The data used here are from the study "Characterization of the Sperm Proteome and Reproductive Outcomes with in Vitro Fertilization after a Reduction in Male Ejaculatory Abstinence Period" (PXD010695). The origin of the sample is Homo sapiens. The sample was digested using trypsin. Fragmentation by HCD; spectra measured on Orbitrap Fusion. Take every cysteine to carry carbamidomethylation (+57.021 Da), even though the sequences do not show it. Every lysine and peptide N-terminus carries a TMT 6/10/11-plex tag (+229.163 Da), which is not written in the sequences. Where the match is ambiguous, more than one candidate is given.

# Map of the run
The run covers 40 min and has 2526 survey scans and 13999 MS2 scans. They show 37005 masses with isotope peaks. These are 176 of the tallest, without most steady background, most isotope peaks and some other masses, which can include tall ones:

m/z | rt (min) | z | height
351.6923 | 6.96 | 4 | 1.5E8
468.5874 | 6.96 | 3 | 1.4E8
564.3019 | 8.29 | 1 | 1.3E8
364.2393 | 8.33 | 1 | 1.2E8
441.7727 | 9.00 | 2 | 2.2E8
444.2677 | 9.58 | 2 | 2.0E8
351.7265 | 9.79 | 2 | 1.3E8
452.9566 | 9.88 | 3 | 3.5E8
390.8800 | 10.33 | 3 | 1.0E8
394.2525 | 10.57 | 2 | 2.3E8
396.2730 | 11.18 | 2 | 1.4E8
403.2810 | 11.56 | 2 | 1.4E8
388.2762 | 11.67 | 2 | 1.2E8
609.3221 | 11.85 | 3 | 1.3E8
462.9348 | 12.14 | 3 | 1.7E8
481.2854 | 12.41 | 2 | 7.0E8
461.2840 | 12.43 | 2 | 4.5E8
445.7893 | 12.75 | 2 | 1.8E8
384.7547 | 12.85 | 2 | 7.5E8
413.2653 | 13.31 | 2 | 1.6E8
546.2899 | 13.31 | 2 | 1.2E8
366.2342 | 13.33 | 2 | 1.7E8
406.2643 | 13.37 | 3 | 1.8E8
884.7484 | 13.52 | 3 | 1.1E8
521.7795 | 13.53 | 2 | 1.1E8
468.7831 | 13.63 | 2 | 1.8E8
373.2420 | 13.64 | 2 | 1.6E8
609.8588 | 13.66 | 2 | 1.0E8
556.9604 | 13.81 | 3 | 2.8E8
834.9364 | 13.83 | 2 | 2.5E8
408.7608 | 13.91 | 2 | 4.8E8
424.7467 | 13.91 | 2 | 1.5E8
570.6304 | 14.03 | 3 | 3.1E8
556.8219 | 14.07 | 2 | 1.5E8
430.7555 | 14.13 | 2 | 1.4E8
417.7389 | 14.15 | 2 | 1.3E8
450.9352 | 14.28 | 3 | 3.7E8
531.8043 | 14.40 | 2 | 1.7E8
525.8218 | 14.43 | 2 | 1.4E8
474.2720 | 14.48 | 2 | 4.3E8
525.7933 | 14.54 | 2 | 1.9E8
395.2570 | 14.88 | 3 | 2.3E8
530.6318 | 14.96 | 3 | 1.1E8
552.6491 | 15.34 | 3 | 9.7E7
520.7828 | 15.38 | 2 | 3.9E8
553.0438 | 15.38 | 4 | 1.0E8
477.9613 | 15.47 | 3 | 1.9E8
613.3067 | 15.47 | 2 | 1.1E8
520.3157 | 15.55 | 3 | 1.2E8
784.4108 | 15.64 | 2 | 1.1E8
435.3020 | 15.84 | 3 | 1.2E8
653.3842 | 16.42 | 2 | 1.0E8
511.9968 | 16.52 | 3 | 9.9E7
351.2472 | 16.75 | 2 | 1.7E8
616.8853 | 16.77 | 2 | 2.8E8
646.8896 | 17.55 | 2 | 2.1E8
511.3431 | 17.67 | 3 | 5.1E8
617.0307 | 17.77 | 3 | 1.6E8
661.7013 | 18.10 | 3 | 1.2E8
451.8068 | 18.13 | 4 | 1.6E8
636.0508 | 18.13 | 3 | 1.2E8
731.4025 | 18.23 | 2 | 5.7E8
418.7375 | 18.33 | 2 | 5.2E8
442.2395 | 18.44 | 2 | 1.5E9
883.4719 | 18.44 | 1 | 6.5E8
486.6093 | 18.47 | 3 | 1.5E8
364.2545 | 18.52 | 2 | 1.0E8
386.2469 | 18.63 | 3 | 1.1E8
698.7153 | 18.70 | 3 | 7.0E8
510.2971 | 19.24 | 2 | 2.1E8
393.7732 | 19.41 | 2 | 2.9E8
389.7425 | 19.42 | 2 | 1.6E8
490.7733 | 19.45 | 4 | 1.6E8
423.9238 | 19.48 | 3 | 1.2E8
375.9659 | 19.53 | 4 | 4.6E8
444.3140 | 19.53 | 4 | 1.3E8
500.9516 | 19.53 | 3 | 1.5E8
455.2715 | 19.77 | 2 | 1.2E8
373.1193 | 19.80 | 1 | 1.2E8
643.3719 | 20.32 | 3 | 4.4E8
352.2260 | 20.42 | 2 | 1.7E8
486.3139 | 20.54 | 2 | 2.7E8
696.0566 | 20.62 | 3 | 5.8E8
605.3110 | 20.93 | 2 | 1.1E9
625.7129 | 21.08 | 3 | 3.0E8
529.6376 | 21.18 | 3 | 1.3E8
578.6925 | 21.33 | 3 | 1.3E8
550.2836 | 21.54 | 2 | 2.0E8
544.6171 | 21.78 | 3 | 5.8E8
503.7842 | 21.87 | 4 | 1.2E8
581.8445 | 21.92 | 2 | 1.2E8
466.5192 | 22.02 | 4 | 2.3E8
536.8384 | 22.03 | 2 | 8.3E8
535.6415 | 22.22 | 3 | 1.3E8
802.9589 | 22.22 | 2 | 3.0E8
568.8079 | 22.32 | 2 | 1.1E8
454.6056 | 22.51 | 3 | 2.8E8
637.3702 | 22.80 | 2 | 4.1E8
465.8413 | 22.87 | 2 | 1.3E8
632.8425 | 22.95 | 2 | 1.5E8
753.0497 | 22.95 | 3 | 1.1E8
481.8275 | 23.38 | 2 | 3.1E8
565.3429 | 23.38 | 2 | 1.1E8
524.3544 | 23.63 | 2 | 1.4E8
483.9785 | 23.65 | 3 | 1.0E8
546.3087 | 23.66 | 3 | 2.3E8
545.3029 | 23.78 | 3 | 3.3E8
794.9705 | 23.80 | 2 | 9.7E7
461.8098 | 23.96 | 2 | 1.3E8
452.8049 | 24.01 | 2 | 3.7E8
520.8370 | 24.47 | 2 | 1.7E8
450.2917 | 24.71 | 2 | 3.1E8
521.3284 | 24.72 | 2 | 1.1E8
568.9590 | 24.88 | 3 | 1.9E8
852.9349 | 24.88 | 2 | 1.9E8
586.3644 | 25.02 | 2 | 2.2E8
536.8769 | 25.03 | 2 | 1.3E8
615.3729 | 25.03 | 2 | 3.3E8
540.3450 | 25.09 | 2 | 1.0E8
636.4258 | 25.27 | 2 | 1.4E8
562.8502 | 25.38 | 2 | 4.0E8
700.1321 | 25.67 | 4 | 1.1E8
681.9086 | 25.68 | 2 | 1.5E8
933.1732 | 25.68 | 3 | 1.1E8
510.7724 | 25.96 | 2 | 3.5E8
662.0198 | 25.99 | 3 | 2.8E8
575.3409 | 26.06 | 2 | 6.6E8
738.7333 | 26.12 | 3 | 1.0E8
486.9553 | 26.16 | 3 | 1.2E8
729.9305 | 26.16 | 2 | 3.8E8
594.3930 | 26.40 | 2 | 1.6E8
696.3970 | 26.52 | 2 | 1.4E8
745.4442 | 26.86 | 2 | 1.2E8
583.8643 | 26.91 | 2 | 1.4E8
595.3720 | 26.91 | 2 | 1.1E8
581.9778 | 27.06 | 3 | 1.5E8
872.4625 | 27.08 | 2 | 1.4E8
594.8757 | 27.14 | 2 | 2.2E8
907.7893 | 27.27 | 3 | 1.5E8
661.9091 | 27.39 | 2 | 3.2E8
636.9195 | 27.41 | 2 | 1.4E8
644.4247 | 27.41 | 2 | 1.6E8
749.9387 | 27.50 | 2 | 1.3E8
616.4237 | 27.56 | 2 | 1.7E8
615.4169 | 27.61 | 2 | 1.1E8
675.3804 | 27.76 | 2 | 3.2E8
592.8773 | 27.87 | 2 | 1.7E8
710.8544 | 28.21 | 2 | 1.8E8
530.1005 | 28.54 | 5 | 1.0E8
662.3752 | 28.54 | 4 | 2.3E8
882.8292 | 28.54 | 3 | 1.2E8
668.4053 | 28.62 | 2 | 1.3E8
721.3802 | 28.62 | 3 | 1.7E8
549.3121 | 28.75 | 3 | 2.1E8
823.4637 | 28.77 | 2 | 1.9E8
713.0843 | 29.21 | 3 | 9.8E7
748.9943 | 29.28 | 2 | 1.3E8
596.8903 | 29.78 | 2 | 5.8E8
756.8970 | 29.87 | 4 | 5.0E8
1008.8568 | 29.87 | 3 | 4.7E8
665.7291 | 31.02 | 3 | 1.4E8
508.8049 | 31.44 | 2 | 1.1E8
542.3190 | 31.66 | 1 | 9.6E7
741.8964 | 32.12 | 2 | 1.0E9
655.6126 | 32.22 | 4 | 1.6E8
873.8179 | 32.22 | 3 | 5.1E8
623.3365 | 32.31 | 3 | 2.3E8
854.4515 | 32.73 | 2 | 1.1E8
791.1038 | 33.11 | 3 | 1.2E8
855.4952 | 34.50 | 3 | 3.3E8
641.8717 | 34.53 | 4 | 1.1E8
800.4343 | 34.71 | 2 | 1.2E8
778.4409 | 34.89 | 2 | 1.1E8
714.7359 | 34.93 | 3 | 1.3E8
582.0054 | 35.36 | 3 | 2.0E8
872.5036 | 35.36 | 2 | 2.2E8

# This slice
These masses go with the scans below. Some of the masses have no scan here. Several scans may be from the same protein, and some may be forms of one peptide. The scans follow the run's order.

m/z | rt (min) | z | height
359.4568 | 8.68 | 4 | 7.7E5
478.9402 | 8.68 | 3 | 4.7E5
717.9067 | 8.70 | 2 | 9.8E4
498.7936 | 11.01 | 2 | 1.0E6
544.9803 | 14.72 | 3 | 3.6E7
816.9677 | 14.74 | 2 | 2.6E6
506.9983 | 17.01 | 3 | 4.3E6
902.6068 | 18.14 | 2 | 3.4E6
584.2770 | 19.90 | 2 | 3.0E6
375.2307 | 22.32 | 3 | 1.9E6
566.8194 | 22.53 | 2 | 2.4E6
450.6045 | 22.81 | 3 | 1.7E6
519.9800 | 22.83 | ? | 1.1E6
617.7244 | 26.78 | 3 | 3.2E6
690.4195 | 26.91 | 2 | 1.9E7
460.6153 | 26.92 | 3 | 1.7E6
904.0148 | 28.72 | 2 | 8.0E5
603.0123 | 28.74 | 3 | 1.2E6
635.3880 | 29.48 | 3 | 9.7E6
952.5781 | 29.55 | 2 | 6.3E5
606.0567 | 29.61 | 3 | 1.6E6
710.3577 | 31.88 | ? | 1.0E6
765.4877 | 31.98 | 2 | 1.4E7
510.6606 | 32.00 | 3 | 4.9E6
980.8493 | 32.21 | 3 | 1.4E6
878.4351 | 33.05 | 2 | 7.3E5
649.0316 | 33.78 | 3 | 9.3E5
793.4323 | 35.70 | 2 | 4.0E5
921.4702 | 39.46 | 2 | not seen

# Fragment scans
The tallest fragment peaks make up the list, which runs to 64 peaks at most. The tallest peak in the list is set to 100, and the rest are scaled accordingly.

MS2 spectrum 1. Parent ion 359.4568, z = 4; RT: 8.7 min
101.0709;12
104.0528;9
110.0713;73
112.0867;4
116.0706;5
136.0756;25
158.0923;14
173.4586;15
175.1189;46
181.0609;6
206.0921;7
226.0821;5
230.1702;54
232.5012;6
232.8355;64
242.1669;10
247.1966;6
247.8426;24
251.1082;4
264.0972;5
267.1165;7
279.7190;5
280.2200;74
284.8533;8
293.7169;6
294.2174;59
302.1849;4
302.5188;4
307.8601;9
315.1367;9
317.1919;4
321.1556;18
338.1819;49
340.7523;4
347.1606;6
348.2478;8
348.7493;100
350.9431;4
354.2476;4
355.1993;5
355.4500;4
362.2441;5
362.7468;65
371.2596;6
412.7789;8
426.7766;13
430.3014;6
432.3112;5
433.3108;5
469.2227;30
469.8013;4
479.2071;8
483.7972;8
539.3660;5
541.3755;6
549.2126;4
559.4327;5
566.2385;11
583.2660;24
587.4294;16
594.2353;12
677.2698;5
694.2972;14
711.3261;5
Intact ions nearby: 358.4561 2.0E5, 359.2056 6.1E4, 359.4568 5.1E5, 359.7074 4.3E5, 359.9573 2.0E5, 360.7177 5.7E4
Possible peptides:
- KHQNMYR, 99%
Fragment ions: 110.0713 is immonium H, 362.7468 is b2 2+, 294.2174 is b1 2+, 230.1702 is intact tag, 338.1819 is y2, 175.1189 is y1, 469.2227 is y3, 136.0756 is immonium Y, 583.2660 is y4, 321.1556 is y2-NH3, 587.4294 is b1, 694.2972 is y5-NH3, 158.0923 is y1-NH3, 426.7766 is b3 2+, 101.0709 is immonium Q, 566.2385 is y4-NH3, 242.1669 is b2 3+, 104.0528 is immonium M, 284.8533 is b3 3+, 483.7972 is b4 2+, 559.4327 is a1, 711.3261 is y5, 355.1993 is parent-NH3 4+, 355.4500 is parent-NH3 4+ iso1, 112.0867 is immonium R-NH3

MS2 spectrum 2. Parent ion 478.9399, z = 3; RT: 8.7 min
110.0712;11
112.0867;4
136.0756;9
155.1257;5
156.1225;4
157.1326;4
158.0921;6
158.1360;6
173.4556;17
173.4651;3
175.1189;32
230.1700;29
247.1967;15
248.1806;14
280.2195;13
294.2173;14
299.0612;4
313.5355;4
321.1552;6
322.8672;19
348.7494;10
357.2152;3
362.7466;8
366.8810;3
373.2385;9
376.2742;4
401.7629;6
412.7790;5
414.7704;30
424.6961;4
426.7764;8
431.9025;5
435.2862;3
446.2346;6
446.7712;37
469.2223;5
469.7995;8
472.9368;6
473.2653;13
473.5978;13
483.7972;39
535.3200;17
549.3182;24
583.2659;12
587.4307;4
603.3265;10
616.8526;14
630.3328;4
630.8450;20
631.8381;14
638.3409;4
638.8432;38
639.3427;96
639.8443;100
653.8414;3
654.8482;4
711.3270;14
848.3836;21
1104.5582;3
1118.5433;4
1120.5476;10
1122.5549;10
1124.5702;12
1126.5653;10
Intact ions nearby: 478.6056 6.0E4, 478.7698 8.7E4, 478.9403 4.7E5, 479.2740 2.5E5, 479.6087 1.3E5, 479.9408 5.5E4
Same neutral mass as scan 1, at another charge and at about the same time. Recurring here: scan 1's b1 2+, b2 2+, b3 2+, b4 2+, y1, y3, y4 and y5.
Possible peptides:
- KHQNMYR, 99%
Fragment ions: 483.7972 is b4 2+, 175.1189 is y1, 230.1700 is intact tag, 549.3182 is b5 2+, 848.3836 is y6, 630.8450 is b6 2+, 711.3270 is y5, 294.2173 is b1 2+, 473.5978 is parent-NH3 3+ iso1, 473.2653 is parent-NH3 3+, 583.2659 is y4, 110.0712 is immonium H, 136.0756 is immonium Y, 362.7466 is b2 2+, 426.7764 is b3 2+, 158.0921 is y1-NH3, 321.1552 is y2-NH3, 472.9368 is parent-H2O 3+, 469.2223 is y3, 424.6961 is y6 2+, 112.0867 is immonium R-NH3, 587.4307 is b1

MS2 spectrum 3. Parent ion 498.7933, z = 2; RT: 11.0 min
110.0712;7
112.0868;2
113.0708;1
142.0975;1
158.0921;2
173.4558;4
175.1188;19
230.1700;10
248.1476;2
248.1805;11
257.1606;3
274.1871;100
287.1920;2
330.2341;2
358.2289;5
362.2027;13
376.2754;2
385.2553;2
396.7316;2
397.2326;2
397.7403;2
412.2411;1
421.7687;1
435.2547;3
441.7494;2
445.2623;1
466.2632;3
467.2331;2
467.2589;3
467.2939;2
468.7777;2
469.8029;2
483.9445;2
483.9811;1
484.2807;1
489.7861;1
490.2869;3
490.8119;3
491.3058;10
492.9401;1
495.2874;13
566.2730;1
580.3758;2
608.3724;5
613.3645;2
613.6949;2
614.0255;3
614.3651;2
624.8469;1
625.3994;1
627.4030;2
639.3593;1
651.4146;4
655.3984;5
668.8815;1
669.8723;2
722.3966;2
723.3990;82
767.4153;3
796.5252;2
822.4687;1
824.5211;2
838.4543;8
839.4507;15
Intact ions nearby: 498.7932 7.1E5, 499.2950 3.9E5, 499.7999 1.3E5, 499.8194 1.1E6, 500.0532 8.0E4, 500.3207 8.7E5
Possible peptides:
- GAHIDVR, 99%
Fragment ions: 274.1871 is y2, 723.3990 is b5, 175.1188 is y1, 495.2874 is b3, 362.2027 is b5 2+, 230.1700 is intact tag, 110.0712 is immonium H, 608.3724 is b4, 358.2289 is b2, 257.1606 is y2-NH3, 467.2939 is a3, 158.0921 is y1-NH3, 580.3758 is a4, 287.1920 is b1, 330.2341 is a2, 112.0868 is immonium R-NH3, 822.4687 is b6, 639.3593 is y5, 489.7861 is parent-H2O 2+

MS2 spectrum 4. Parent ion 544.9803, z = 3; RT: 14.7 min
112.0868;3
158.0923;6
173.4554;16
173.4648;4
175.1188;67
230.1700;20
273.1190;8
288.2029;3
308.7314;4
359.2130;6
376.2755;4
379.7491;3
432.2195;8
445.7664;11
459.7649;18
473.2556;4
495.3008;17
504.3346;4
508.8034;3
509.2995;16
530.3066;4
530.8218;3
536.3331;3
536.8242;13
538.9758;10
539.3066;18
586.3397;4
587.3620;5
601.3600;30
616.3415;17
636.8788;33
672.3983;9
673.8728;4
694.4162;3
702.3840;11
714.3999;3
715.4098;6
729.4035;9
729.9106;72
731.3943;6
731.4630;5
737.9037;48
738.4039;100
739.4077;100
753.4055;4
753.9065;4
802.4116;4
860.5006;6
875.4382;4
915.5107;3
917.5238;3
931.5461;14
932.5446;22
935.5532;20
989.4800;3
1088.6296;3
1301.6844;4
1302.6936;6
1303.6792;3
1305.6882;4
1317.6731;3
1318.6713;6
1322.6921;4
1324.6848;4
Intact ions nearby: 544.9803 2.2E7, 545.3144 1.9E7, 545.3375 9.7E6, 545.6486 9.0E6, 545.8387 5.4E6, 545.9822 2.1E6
Possible peptides:
- GKNCVAIAADR, 99%
Fragment ions: 729.9106 is b10 2+, 175.1188 is y1, 636.8788 is b8 2+, 601.3600 is b7 2+, 230.1700 is intact tag, 459.7649 is b4 2+, 539.3066 is parent-NH3 3+, 616.3415 is y6, 509.2995 is b5 2+, 538.9758 is parent-H2O 3+, 672.3983 is b9 2+, 273.1190 is y2-NH3, 432.2195 is y4, 715.4098 is y7, 158.0923 is y1-NH3, 875.4382 is y8, 673.8728 is y10 2+, 379.7491 is b3 2+, 989.4800 is y9, 1088.6296 is b6, 112.0868 is immonium R-NH3

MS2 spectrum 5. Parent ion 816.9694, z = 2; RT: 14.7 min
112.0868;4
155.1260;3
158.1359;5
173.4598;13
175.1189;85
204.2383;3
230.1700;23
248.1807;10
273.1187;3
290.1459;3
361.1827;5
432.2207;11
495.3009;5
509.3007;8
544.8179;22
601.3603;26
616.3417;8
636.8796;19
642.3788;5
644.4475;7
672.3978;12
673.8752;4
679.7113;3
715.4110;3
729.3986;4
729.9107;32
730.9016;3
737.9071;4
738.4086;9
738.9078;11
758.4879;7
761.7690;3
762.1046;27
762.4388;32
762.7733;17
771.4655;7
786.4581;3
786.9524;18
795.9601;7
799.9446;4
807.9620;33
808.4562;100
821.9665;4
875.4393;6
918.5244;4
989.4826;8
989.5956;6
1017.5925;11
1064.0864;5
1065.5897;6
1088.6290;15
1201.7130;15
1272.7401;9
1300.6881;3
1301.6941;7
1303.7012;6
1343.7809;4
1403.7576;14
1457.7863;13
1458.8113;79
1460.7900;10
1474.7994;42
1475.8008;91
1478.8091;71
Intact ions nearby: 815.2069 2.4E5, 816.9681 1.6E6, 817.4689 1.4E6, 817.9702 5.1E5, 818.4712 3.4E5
Same neutral mass as scan 4, at another charge and at about the same time. The peaks in common include that scan's b10 2+, y1, y4, y6, y7, y8, y9 and y10 2+.
Possible peptides:
- GKNCVAIAADR, 99%
Fragment ions: 808.4562 is parent-NH3 2+, 175.1189 is y1, 1458.8113 is b10, 807.9620 is parent-H2O 2+, 729.9107 is b10 2+, 601.3603 is b7 2+, 230.1700 is intact tag, 544.8179 is b6 2+, 636.8796 is b8 2+, 1201.7130 is b7, 1088.6290 is b6, 672.3978 is b9 2+, 1017.5925 is b5, 432.2207 is y4, 1272.7401 is b8, 989.4826 is y9, 616.3417 is y6, 509.3007 is b5 2+, 644.4475 is b2, 758.4879 is b3, 989.5956 is a5, 875.4393 is y8, 361.1827 is y3, 1343.7809 is b9, 918.5244 is b4, 673.8752 is y10 2+, 112.0868 is immonium R-NH3, 715.4110 is y7, 273.1187 is y2-NH3, 290.1459 is y2

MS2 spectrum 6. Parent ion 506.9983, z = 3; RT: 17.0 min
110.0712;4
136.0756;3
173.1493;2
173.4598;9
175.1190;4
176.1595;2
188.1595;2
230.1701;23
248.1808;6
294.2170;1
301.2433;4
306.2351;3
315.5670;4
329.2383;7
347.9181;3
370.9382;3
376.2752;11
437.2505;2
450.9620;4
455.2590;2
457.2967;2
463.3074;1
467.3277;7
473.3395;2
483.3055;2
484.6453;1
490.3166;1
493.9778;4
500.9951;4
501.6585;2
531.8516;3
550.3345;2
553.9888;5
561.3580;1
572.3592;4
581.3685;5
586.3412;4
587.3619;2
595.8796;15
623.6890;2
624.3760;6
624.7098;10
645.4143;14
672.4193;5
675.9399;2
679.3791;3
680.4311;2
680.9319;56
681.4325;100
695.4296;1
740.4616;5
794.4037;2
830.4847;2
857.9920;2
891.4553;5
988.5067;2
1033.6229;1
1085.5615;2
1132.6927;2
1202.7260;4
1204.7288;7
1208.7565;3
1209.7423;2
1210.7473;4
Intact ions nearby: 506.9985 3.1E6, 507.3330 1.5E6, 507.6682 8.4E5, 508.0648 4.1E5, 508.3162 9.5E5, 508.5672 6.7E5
Possible peptides:
- VQESLKK, 95%
Fragment ions: 230.1701 is intact tag, 595.8796 is y6 2+, 376.2752 is y1, 467.3277 is y4 2+, 329.2383 is b1, 301.2433 is a1, 500.9951 is parent-H2O 3+, 572.3592 is b6 2+, 586.3412 is b3, 531.8516 is y5 2+, 457.2967 is b2, 587.3619 is y6-NH3 2+

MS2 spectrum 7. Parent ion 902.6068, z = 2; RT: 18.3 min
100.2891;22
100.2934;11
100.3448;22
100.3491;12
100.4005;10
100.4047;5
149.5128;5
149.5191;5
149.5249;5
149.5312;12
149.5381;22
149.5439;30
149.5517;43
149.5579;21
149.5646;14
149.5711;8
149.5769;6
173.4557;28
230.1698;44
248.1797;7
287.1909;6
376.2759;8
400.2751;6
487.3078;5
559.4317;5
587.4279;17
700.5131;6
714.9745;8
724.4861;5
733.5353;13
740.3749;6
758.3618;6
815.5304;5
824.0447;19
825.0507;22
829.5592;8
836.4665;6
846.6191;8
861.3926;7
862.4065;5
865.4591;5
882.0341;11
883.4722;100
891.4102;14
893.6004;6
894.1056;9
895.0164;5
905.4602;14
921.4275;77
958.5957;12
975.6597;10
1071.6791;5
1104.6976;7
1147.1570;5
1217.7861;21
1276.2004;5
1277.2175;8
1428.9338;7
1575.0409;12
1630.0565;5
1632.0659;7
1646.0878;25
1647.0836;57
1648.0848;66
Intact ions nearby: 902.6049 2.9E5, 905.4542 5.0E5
Possible peptides:
- KIEELKK, 80%
- KLEEIKK, 10%
- KLEELKK, 10%
The I/L forms fit the peaks equally well.
Fragment ions (best match): 230.1698 is intact tag, 1217.7861 is y6, 587.4279 is b1, 733.5353 is y2, 958.5957 is b4, 975.6597 is y4, 894.1056 is parent-H2O 2+ iso1, 846.6191 is y3, 714.9745 is b6 2+, 376.2759 is y1, 829.5592 is b3, 1428.9338 is b6, 1104.6976 is y5, 893.6004 is parent-H2O 2+, 700.5131 is b2, 1071.6791 is b5, 559.4317 is a1

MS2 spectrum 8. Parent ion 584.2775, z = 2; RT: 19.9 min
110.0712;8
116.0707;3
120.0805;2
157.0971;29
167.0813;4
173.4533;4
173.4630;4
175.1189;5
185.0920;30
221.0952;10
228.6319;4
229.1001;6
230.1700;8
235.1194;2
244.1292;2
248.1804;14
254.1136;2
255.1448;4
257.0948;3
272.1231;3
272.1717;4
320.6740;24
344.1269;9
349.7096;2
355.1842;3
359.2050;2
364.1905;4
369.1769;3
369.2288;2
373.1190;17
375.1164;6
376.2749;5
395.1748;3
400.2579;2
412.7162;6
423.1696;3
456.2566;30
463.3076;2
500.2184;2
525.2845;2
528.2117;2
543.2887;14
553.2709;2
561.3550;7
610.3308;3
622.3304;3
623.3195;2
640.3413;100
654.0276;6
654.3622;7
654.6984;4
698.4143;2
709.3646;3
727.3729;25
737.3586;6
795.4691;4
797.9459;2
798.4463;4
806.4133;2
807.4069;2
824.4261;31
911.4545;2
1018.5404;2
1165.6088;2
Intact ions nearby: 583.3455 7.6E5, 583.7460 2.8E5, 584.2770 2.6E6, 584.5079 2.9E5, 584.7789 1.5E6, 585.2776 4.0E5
Possible peptides: no peptide assigned

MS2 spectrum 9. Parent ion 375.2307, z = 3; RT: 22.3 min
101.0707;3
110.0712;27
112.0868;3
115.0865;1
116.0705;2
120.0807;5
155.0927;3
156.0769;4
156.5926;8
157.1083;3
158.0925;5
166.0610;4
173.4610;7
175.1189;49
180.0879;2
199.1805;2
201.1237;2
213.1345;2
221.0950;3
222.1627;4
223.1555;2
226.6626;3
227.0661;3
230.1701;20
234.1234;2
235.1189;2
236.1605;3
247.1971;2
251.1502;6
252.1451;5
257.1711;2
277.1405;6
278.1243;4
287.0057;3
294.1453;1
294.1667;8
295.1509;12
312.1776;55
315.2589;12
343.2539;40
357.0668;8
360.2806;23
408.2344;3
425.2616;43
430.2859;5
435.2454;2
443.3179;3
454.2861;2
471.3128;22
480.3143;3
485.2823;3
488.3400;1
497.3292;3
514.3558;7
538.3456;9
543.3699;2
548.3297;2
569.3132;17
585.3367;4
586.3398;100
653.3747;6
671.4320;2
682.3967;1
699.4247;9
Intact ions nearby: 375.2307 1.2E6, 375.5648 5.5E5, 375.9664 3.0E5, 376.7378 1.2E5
Possible peptides:
- LQDLIHR, 90%
- LQDLLHR, 10%
The I/L forms fit the peaks equally well.
Fragment ions (best match): 586.3398 is b3, 312.1776 is y2, 175.1189 is y1, 425.2616 is y3, 343.2539 is b1, 110.0712 is immonium H, 471.3128 is b2, 230.1701 is intact tag, 569.3132 is b3-NH3, 315.2589 is a1, 295.1509 is y2-NH3, 699.4247 is b4, 538.3456 is y4, 156.5926 is y2 2+, 294.1667 is y2-H2O, 653.3747 is y5, 251.1502 is internal IH, 158.0925 is y1-NH3, 408.2344 is y3-NH3, 157.1083 is y1-H2O, 101.0707 is immonium Q, 112.0868 is immonium R-NH3, 443.3179 is a2, 671.4320 is a4, 213.1345 is y3 2+, 454.2861 is b2-NH3, 223.1555 is internal IH-CO, 682.3967 is b4-NH3

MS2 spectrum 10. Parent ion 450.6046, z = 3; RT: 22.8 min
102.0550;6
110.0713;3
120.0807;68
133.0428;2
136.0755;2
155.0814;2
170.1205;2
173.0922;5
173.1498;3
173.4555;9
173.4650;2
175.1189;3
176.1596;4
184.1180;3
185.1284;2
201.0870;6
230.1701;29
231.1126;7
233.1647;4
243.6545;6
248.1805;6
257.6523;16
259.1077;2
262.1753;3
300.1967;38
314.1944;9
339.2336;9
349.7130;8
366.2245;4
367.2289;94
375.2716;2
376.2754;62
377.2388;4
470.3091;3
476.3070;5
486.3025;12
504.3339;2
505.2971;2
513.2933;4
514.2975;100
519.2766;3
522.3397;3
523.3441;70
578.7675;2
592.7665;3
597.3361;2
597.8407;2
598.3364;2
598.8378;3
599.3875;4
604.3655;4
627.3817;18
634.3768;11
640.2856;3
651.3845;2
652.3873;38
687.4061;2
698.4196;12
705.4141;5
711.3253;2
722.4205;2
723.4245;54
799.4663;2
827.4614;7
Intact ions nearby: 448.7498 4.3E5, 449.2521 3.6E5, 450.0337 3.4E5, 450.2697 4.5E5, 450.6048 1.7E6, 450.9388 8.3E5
Possible peptides:
- LFHAEFK, 70%
- other, 30%
Fragment ions: 523.3441 is y2, 120.0807 is immonium F, 376.2754 is y1, 723.4245 is y4, 652.3873 is y3, 230.1701 is intact tag, 627.3817 is b3, 698.4196 is b4, 634.3768 is y3-H2O, 314.1944 is b3 2+, 349.7130 is b4 2+, 827.4614 is b5, 201.0870 is internal AE, 102.0550 is immonium E, 173.0922 is internal AE-CO, 705.4141 is y4-H2O, 599.3875 is a3, 262.1753 is y2 2+, 110.0713 is immonium H, 799.4663 is a5

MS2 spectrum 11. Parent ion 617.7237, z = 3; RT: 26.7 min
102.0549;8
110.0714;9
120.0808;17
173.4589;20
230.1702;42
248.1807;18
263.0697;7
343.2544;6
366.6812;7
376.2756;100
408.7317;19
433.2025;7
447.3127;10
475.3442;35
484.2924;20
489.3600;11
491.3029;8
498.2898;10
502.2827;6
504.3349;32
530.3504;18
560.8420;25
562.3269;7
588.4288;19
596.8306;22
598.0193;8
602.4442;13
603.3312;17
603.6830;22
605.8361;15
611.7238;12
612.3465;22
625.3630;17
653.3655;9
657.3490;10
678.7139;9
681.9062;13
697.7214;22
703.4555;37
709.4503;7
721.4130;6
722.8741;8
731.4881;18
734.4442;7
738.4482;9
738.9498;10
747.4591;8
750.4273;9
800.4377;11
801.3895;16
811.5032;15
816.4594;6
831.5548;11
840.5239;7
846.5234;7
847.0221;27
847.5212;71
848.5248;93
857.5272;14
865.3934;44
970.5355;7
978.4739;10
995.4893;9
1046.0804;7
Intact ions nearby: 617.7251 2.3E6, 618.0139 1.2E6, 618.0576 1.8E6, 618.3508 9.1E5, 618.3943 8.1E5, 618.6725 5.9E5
Possible peptides:
- GFLTKDELIK, 99%
Fragment ions: 376.2756 is y1, 230.1702 is intact tag, 560.8420 is b6 2+, 731.4881 is y4, 625.3630 is b7 2+, 120.0808 is immonium F, 681.9062 is b8 2+, 602.4442 is y3, 611.7238 is parent-H2O 3+, 489.3600 is y2, 738.9498 is b9 2+ iso1, 738.4482 is b9 2+, 102.0549 is immonium E, 709.4503 is y8 2+

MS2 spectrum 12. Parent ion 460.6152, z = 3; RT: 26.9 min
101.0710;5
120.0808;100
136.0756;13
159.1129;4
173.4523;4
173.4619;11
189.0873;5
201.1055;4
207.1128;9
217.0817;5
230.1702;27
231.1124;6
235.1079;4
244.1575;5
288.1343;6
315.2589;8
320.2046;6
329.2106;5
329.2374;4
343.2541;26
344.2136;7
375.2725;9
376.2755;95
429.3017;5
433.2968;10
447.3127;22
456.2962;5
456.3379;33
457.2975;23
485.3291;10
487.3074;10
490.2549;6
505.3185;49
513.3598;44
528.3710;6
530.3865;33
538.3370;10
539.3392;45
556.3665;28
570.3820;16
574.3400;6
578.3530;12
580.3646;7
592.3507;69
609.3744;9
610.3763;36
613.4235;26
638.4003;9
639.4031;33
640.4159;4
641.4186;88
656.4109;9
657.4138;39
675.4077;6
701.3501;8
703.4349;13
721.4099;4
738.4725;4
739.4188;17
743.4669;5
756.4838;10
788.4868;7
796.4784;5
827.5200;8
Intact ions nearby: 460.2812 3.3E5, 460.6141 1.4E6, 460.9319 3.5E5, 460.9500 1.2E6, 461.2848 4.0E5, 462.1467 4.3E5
Possible peptides:
- LLGQFSEK, 99%
Fragment ions: 120.0808 is immonium F, 376.2755 is y1, 641.4186 is b4, 592.3507 is y3, 505.3185 is y2, 513.3598 is b3, 456.3379 is b2, 230.1702 is intact tag, 613.4235 is a4, 343.2541 is b1, 739.4188 is y4, 487.3074 is y2-H2O, 207.1128 is internal FS-CO, 315.2589 is a1, 788.4868 is b5, 574.3400 is y3-H2O, 101.0710 is immonium Q, 189.0873 is internal SE-CO, 217.0817 is internal SE, 244.1575 is y2-H2O 2+, 721.4099 is y4-H2O, 235.1079 is internal FS

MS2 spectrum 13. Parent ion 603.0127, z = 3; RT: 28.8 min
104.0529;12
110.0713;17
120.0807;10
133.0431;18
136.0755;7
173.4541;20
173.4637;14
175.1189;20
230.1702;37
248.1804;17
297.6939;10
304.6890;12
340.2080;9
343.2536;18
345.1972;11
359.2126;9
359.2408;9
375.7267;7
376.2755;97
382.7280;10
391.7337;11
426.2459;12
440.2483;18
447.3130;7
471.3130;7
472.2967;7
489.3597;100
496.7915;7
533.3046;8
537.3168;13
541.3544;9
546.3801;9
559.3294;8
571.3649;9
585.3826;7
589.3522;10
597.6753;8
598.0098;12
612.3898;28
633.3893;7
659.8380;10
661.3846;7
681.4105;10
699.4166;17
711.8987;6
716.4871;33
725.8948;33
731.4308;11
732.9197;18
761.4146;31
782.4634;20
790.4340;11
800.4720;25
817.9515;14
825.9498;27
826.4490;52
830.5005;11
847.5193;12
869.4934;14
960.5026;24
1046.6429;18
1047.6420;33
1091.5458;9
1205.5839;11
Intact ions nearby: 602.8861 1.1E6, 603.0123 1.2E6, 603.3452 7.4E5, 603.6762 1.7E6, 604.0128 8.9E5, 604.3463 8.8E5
Possible peptides:
- LPTASTCMNLLK, 99%
Fragment ions: 489.3597 is y2, 376.2755 is y1, 230.1702 is intact tag, 716.4871 is y4, 612.3898 is b4, 800.4720 is b6, 960.5026 is b7, 782.4634 is b6-H2O, 343.2536 is b1, 133.0431 is immonium C(cam), 699.4166 is b5, 847.5193 is y5, 104.0529 is immonium M, 1205.5839 is b9, 830.5005 is y5-NH3, 681.4105 is b5-H2O, 541.3544 is b3, 1091.5458 is b8

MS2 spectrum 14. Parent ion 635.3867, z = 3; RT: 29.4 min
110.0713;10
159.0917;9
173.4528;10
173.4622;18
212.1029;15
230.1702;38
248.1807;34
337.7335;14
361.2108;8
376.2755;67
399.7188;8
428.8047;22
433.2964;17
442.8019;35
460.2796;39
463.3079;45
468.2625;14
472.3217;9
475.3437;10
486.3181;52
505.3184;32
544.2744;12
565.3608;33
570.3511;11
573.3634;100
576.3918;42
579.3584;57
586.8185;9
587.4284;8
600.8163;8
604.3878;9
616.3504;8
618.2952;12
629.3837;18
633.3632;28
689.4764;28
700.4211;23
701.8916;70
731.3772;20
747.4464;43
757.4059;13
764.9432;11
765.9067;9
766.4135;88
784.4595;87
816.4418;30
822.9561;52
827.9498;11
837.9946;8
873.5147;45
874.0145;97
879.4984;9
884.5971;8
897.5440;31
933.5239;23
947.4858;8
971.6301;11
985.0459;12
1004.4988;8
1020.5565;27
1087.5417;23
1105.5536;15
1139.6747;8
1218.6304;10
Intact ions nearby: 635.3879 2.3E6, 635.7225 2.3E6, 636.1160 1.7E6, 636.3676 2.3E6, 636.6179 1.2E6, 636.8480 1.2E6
Possible peptides:
- KSPLSWIEEK, 99%
Fragment ions: 376.2755 is y1, 579.3584 is b6 2+, 486.3181 is b5 2+, 747.4464 is y4, 230.1702 is intact tag, 442.8019 is b4 2+, 505.3184 is y2, 1020.5565 is y6, 933.5239 is y5, 700.4211 is b8 2+, 629.3837 is parent-H2O 3+, 337.7335 is b2 2+, 764.9432 is b9 2+, 971.6301 is b5, 570.3511 is b6-H2O 2+, 159.0917 is immonium W, 587.4284 is b1, 884.5971 is b4, 616.3504 is y3-H2O

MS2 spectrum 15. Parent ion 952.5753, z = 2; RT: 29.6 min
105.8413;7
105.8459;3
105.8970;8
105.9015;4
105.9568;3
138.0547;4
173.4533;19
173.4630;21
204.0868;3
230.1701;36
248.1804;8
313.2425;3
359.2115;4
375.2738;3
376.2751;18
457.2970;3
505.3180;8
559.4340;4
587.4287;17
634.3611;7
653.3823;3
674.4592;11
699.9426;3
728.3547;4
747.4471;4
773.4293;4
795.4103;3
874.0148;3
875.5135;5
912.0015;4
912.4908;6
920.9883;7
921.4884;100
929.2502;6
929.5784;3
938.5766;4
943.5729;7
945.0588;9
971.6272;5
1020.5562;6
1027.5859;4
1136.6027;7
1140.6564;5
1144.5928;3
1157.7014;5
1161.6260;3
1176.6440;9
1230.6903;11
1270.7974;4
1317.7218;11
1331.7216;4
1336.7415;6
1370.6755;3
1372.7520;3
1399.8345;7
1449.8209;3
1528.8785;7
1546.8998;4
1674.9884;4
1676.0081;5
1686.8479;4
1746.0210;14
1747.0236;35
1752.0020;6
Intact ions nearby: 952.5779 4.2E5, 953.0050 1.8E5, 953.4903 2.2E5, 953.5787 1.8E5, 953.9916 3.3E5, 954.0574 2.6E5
The same neutral mass as scan 14, at another charge and at about the same time. Shared peaks include scan 14's b1, b5, y1, y2, y4 and y6.
Possible peptides:
- KSPLSWIEEK, 99%
Fragment ions: 230.1701 is intact tag, 376.2751 is y1, 587.4287 is b1, 674.4592 is b2, 1317.7218 is y9, 1230.6903 is y8, 505.3180 is y2, 634.3611 is y3, 1399.8345 is b8, 943.5729 is parent-H2O 2+, 1528.8785 is b9, 1020.5562 is y6, 971.6272 is b5, 1157.7014 is b6, 747.4471 is y4, 559.4340 is a1, 1270.7974 is b7

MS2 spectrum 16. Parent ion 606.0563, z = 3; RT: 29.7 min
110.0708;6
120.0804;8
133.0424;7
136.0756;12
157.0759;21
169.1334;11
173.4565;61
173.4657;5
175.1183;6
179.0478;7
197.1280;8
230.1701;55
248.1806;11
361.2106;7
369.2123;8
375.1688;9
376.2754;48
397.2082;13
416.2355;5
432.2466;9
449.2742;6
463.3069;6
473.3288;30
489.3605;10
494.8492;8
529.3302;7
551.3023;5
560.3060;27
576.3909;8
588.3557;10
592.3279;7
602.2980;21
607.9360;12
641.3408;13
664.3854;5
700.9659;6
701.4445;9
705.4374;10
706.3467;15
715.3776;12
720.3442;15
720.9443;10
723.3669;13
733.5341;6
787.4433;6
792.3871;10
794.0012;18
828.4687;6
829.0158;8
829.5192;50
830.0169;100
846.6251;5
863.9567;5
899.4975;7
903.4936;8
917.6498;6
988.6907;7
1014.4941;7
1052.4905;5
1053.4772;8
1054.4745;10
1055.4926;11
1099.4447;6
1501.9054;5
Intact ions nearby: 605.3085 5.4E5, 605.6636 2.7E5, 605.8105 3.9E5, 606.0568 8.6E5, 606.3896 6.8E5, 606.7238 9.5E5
Possible peptides:
- GEADILAALKK, 99%
Fragment ions: 230.1701 is intact tag, 376.2754 is y1, 602.2980 is b4, 607.9360 is y7 2+, 715.3776 is b5, 720.9443 is b10 2+, 494.8492 is y5 2+, 988.6907 is y5, 899.4975 is b7, 917.6498 is y4, 733.5341 is y2, 828.4687 is b6, 700.9659 is y9 2+, 846.6251 is y3, 416.2355 is b2

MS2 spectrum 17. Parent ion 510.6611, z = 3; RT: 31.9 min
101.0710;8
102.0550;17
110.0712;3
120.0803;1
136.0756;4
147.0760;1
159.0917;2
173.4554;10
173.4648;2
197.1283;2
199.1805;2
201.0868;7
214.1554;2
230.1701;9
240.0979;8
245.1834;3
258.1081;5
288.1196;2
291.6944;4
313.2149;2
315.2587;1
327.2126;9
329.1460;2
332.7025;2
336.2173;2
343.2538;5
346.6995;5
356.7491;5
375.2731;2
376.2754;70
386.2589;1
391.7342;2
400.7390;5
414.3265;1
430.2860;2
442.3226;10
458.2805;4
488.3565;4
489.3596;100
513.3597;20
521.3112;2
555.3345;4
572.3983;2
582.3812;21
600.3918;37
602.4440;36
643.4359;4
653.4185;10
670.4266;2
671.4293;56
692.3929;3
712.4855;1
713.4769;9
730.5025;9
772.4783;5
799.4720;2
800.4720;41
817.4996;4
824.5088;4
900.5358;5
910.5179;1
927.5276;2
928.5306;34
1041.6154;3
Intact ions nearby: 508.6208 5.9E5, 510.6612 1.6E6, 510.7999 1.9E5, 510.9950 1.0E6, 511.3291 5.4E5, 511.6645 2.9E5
Possible peptides:
- LVASAEQLLK, 99%
Fragment ions: 489.3596 is y2, 376.2754 is y1, 671.4293 is b5, 800.4720 is b6, 600.3918 is b4, 602.4440 is y3, 928.5306 is b7, 582.3812 is b4-H2O, 513.3597 is b3, 102.0550 is immonium E, 653.4185 is b5-H2O, 442.3226 is b2, 230.1701 is intact tag, 730.5025 is y4, 713.4769 is y4-NH3, 240.0979 is internal EQ-H2O, 101.0710 is immonium Q, 201.0868 is internal AE, 343.2538 is b1, 772.4783 is a6, 900.5358 is a7, 258.1081 is internal EQ, 643.4359 is a5, 1041.6154 is b8, 245.1834 is y2 2+, 329.1460 is internal AEQ, 572.3983 is a4, 288.1196 is internal SAE, 910.5179 is b7-H2O, 315.2587 is a1, 414.3265 is a2

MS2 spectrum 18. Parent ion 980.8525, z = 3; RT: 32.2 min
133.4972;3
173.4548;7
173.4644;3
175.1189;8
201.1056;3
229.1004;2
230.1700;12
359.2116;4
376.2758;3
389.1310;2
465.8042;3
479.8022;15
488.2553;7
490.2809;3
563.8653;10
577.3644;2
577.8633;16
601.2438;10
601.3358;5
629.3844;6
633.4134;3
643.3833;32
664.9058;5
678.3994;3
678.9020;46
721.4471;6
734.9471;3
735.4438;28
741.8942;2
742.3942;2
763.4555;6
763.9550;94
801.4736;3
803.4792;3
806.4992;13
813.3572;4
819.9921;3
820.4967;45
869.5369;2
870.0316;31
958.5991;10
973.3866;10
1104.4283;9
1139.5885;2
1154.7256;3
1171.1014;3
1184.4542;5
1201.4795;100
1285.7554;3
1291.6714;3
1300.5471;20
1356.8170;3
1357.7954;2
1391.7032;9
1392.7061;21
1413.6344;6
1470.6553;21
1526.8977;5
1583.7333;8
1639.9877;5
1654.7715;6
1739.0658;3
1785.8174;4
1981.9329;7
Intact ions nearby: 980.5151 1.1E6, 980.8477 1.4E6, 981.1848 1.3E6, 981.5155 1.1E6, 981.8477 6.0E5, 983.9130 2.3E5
Possible peptides:
- EEIKPVMALGIVPMCSYQMER with an M+1 precursor, 99%
Fragment ions: 1201.4795 is y9, 763.9550 is b10 2+, 678.9020 is b8 2+, 820.4967 is b11 2+, 643.3833 is b7 2+, 870.0316 is b12 2+, 735.4438 is b9 2+, 1470.6553 is y12, 1300.5471 is y10, 577.8633 is b6 2+, 479.8022 is b4 2+, 230.1700 is intact tag, 601.2438 is y9 2+, 958.5991 is b4, 973.3866 is y7, 1104.4283 is y8, 1583.7333 is y13, 175.1189 is y1, 488.2553 is b2, 1981.9329 is y17, 1413.6344 is y11, 1654.7715 is y14, 1526.8977 is b10, 1184.4542 is y9-NH3, 601.3358 is b3, 1639.9877 is b11, 813.3572 is y6, 359.2116 is b1, 1785.8174 is y15, 1739.0658 is b12, 201.1056 is internal PM-CO, 1154.7256 is b6, 1285.7554 is b7, 229.1004 is internal PM, 389.1310 is internal PMC

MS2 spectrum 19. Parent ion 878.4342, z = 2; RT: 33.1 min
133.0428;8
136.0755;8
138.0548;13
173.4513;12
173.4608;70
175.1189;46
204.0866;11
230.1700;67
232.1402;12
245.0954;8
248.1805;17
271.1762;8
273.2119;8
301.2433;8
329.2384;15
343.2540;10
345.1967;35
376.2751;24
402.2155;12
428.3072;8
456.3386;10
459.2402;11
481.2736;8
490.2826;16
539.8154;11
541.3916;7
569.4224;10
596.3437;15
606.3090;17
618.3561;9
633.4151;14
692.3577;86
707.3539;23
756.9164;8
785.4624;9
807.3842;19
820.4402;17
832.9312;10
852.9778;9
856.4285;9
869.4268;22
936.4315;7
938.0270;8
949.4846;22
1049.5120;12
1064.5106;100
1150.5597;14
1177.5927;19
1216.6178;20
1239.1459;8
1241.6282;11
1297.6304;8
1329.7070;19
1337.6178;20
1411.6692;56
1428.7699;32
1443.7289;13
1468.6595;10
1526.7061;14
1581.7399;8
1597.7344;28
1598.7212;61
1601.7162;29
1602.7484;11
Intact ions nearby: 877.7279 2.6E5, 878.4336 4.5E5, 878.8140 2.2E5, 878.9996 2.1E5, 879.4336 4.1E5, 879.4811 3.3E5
Possible peptides:
- DGGFTLEDICMLR, 99%
Fragment ions: 1064.5106 is b8, 692.3577 is y5, 230.1700 is intact tag, 1411.6692 is y12, 175.1189 is y1, 345.1967 is b1, 707.3539 is b5, 869.4268 is parent-H2O 2+, 949.4846 is b7, 1337.6178 is b10, 807.3842 is y6, 1177.5927 is b9, 820.4402 is b6, 606.3090 is b4, 1150.5597 is y9, 1049.5120 is y8, 402.2155 is b2, 459.2402 is b3, 1468.6595 is b11, 271.1762 is y2-NH3, 133.0428 is immonium C(cam), 1297.6304 is y10, 1581.7399 is b12, 936.4315 is y7
Looks chimeric with: VVISEQNVEELLR, charge 2, m/z 879.01; its peaks: 428.3072 is b2, 541.3916 is b3, 1216.6178 is y10, 1329.7070 is y11, 1428.7699 is y12

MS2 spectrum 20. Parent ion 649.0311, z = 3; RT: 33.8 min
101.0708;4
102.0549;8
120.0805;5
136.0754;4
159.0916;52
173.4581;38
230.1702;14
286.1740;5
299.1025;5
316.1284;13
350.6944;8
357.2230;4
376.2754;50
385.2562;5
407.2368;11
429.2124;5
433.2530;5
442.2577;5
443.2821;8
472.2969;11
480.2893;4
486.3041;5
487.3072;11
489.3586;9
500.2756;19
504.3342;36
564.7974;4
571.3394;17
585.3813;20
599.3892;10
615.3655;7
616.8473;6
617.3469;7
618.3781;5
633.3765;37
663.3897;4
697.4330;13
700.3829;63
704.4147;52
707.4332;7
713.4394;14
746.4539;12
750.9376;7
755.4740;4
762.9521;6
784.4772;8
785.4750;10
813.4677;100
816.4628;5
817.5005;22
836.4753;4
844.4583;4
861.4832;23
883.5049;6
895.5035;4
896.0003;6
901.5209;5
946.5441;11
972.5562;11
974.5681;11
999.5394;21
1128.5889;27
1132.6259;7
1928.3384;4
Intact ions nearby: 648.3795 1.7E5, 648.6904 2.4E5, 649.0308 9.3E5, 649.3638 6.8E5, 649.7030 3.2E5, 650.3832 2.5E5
Possible peptides:
- AAAQELWELAEQK, 99%
Fragment ions: 813.4677 is b6, 700.3829 is b5, 704.4147 is y4, 159.0916 is immonium W, 376.2754 is y1, 633.3765 is y3, 504.3342 is y2, 1128.5889 is b8, 817.5005 is y5, 999.5394 is b7, 571.3394 is b4, 230.1702 is intact tag, 316.1284 is internal WE, 946.5441 is y6, 487.3072 is y2-NH3, 785.4750 is a6, 102.0549 is immonium E, 443.2821 is b3, 1132.6259 is y7, 615.3655 is y3-H2O, 429.2124 is internal ELW, 101.0708 is immonium Q

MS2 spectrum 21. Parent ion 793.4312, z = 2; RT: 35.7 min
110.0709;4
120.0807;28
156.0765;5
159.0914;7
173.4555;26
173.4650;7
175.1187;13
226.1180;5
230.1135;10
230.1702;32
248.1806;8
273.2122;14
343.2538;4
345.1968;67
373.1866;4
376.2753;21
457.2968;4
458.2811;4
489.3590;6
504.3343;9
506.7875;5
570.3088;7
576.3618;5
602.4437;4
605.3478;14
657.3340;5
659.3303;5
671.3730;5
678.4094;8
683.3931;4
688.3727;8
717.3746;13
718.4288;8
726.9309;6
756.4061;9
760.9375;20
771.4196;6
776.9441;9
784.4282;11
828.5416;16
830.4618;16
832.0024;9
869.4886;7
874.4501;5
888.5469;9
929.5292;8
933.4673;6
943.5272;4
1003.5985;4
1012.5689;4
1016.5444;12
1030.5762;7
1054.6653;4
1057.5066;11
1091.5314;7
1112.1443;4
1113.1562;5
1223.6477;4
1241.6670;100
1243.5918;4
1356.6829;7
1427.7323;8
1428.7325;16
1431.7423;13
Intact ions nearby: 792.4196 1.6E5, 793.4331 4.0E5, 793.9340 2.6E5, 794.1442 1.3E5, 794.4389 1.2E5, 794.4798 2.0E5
Possible peptides:
- DPQFLVTFFSR, 99%
Fragment ions: 1241.6670 is y10, 345.1968 is b1, 230.1702 is intact tag, 120.0807 is immonium F, 830.4618 is b5, 717.3746 is b4, 175.1187 is y1, 784.4282 is parent-H2O 2+, 756.4061 is y6, 929.5292 is b6, 869.4886 is y7, 570.3088 is b3, 1030.5762 is b7, 657.3340 is y5, 226.1180 is internal PQ, 373.1866 is internal PQF, 1012.5689 is b7-H2O, 1223.6477 is y10-H2O

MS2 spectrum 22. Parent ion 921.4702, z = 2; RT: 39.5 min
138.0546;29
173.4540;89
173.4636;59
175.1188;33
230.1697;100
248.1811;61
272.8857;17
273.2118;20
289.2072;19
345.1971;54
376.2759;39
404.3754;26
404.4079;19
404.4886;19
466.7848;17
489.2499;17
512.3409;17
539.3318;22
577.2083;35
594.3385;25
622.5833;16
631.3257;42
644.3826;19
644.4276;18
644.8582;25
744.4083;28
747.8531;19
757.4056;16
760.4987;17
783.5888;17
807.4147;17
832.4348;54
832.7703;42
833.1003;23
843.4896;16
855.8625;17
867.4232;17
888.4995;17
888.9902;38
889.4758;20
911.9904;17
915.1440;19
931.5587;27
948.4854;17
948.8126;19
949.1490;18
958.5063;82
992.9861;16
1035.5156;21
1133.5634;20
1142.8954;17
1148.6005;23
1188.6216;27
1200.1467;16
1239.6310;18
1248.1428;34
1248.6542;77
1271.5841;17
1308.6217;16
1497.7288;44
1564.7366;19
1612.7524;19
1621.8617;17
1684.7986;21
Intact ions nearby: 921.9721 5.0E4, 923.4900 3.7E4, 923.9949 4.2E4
Possible peptides: no reliable match

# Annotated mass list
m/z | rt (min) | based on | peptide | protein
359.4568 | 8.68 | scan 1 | KHQNMYR | CPT1B
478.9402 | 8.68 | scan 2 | KHQNMYR | CPT1B
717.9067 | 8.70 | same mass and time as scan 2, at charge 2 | KHQNMYR | CPT1B
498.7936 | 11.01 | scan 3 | GAHIDVR | ANKHD1 (or a close relative)
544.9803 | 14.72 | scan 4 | GKNCVAIAADR | PSMB3
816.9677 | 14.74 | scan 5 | GKNCVAIAADR | PSMB3
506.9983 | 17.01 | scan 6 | VQESLKK | PDCD6IP (or a close relative)
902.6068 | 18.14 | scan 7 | KIEELKK (I or L uncertain) | ANKHD1 (or a close relative)
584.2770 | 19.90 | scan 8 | unknown | -
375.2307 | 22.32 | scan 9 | LQDLIHR | MTMR14 (or a close relative)
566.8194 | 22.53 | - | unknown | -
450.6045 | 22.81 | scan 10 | LFHAEFK (uncertain) | -
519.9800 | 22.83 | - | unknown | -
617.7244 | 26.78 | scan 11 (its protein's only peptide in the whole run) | GFLTKDELIK | EFCAB2 (rests on one peptide)
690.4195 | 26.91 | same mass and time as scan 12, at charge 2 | LLGQFSEK | BLVRA
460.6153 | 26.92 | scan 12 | LLGQFSEK | BLVRA
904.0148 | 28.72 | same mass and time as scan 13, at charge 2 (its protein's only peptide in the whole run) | LPTASTCMNLLK | UBE3C (rests on one peptide)
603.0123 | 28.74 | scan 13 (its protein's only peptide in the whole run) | LPTASTCMNLLK | UBE3C (rests on one peptide)
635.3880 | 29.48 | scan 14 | KSPLSWIEEK | BLVRA
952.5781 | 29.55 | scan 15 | KSPLSWIEEK | BLVRA
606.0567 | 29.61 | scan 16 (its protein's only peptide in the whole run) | GEADILAALKK | TRIM26 (rests on one peptide)
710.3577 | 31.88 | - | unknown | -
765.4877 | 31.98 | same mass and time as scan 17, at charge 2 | LVASAEQLLK | DPP3
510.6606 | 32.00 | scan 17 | LVASAEQLLK | DPP3
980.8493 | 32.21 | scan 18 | EEIKPVMALGIVPMCSYQMER with an M+1 precursor | CPT1B
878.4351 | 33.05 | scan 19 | DGGFTLEDICMLR | MTMR14
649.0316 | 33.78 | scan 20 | AAAQELWELAEQK | BLVRA
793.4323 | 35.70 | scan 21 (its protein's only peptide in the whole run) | DPQFLVTFFSR | C8orf82 (rests on one peptide)
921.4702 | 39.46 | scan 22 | unknown | -

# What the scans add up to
- Scans 1, 2 and 18: 2 peptides of Carnitine O-palmitoyltransferase 1, muscle isoform (CPT1B, Q92523). These scans cover residues 291-311 and 639-645 of its 772 residues.
- Scans 3 and 7: 2 peptides of Ankyrin repeat and KH domain-containing protein 1 (ANKHD1, Q8IWZ3). These scans cover residues 816-822 and 1315-1321 of its 2542 residues. Each could also come from a close relative.
- Scans 9 and 19: 2 peptides of Phosphatidylinositol-3,5-bisphosphate 3-phosphatase MTMR14 (MTMR14, Q8NCE2). These scans cover residues 113-119 and 420-432 of its 650 residues. 1 of the peptides could also come from a close relative.
- Scans 12, 14, 15 and 20: 3 peptides of Biliverdin reductase A (BLVRA, P53004). These scans cover residues 105-117, 210-219 and 262-269 of its 296 residues.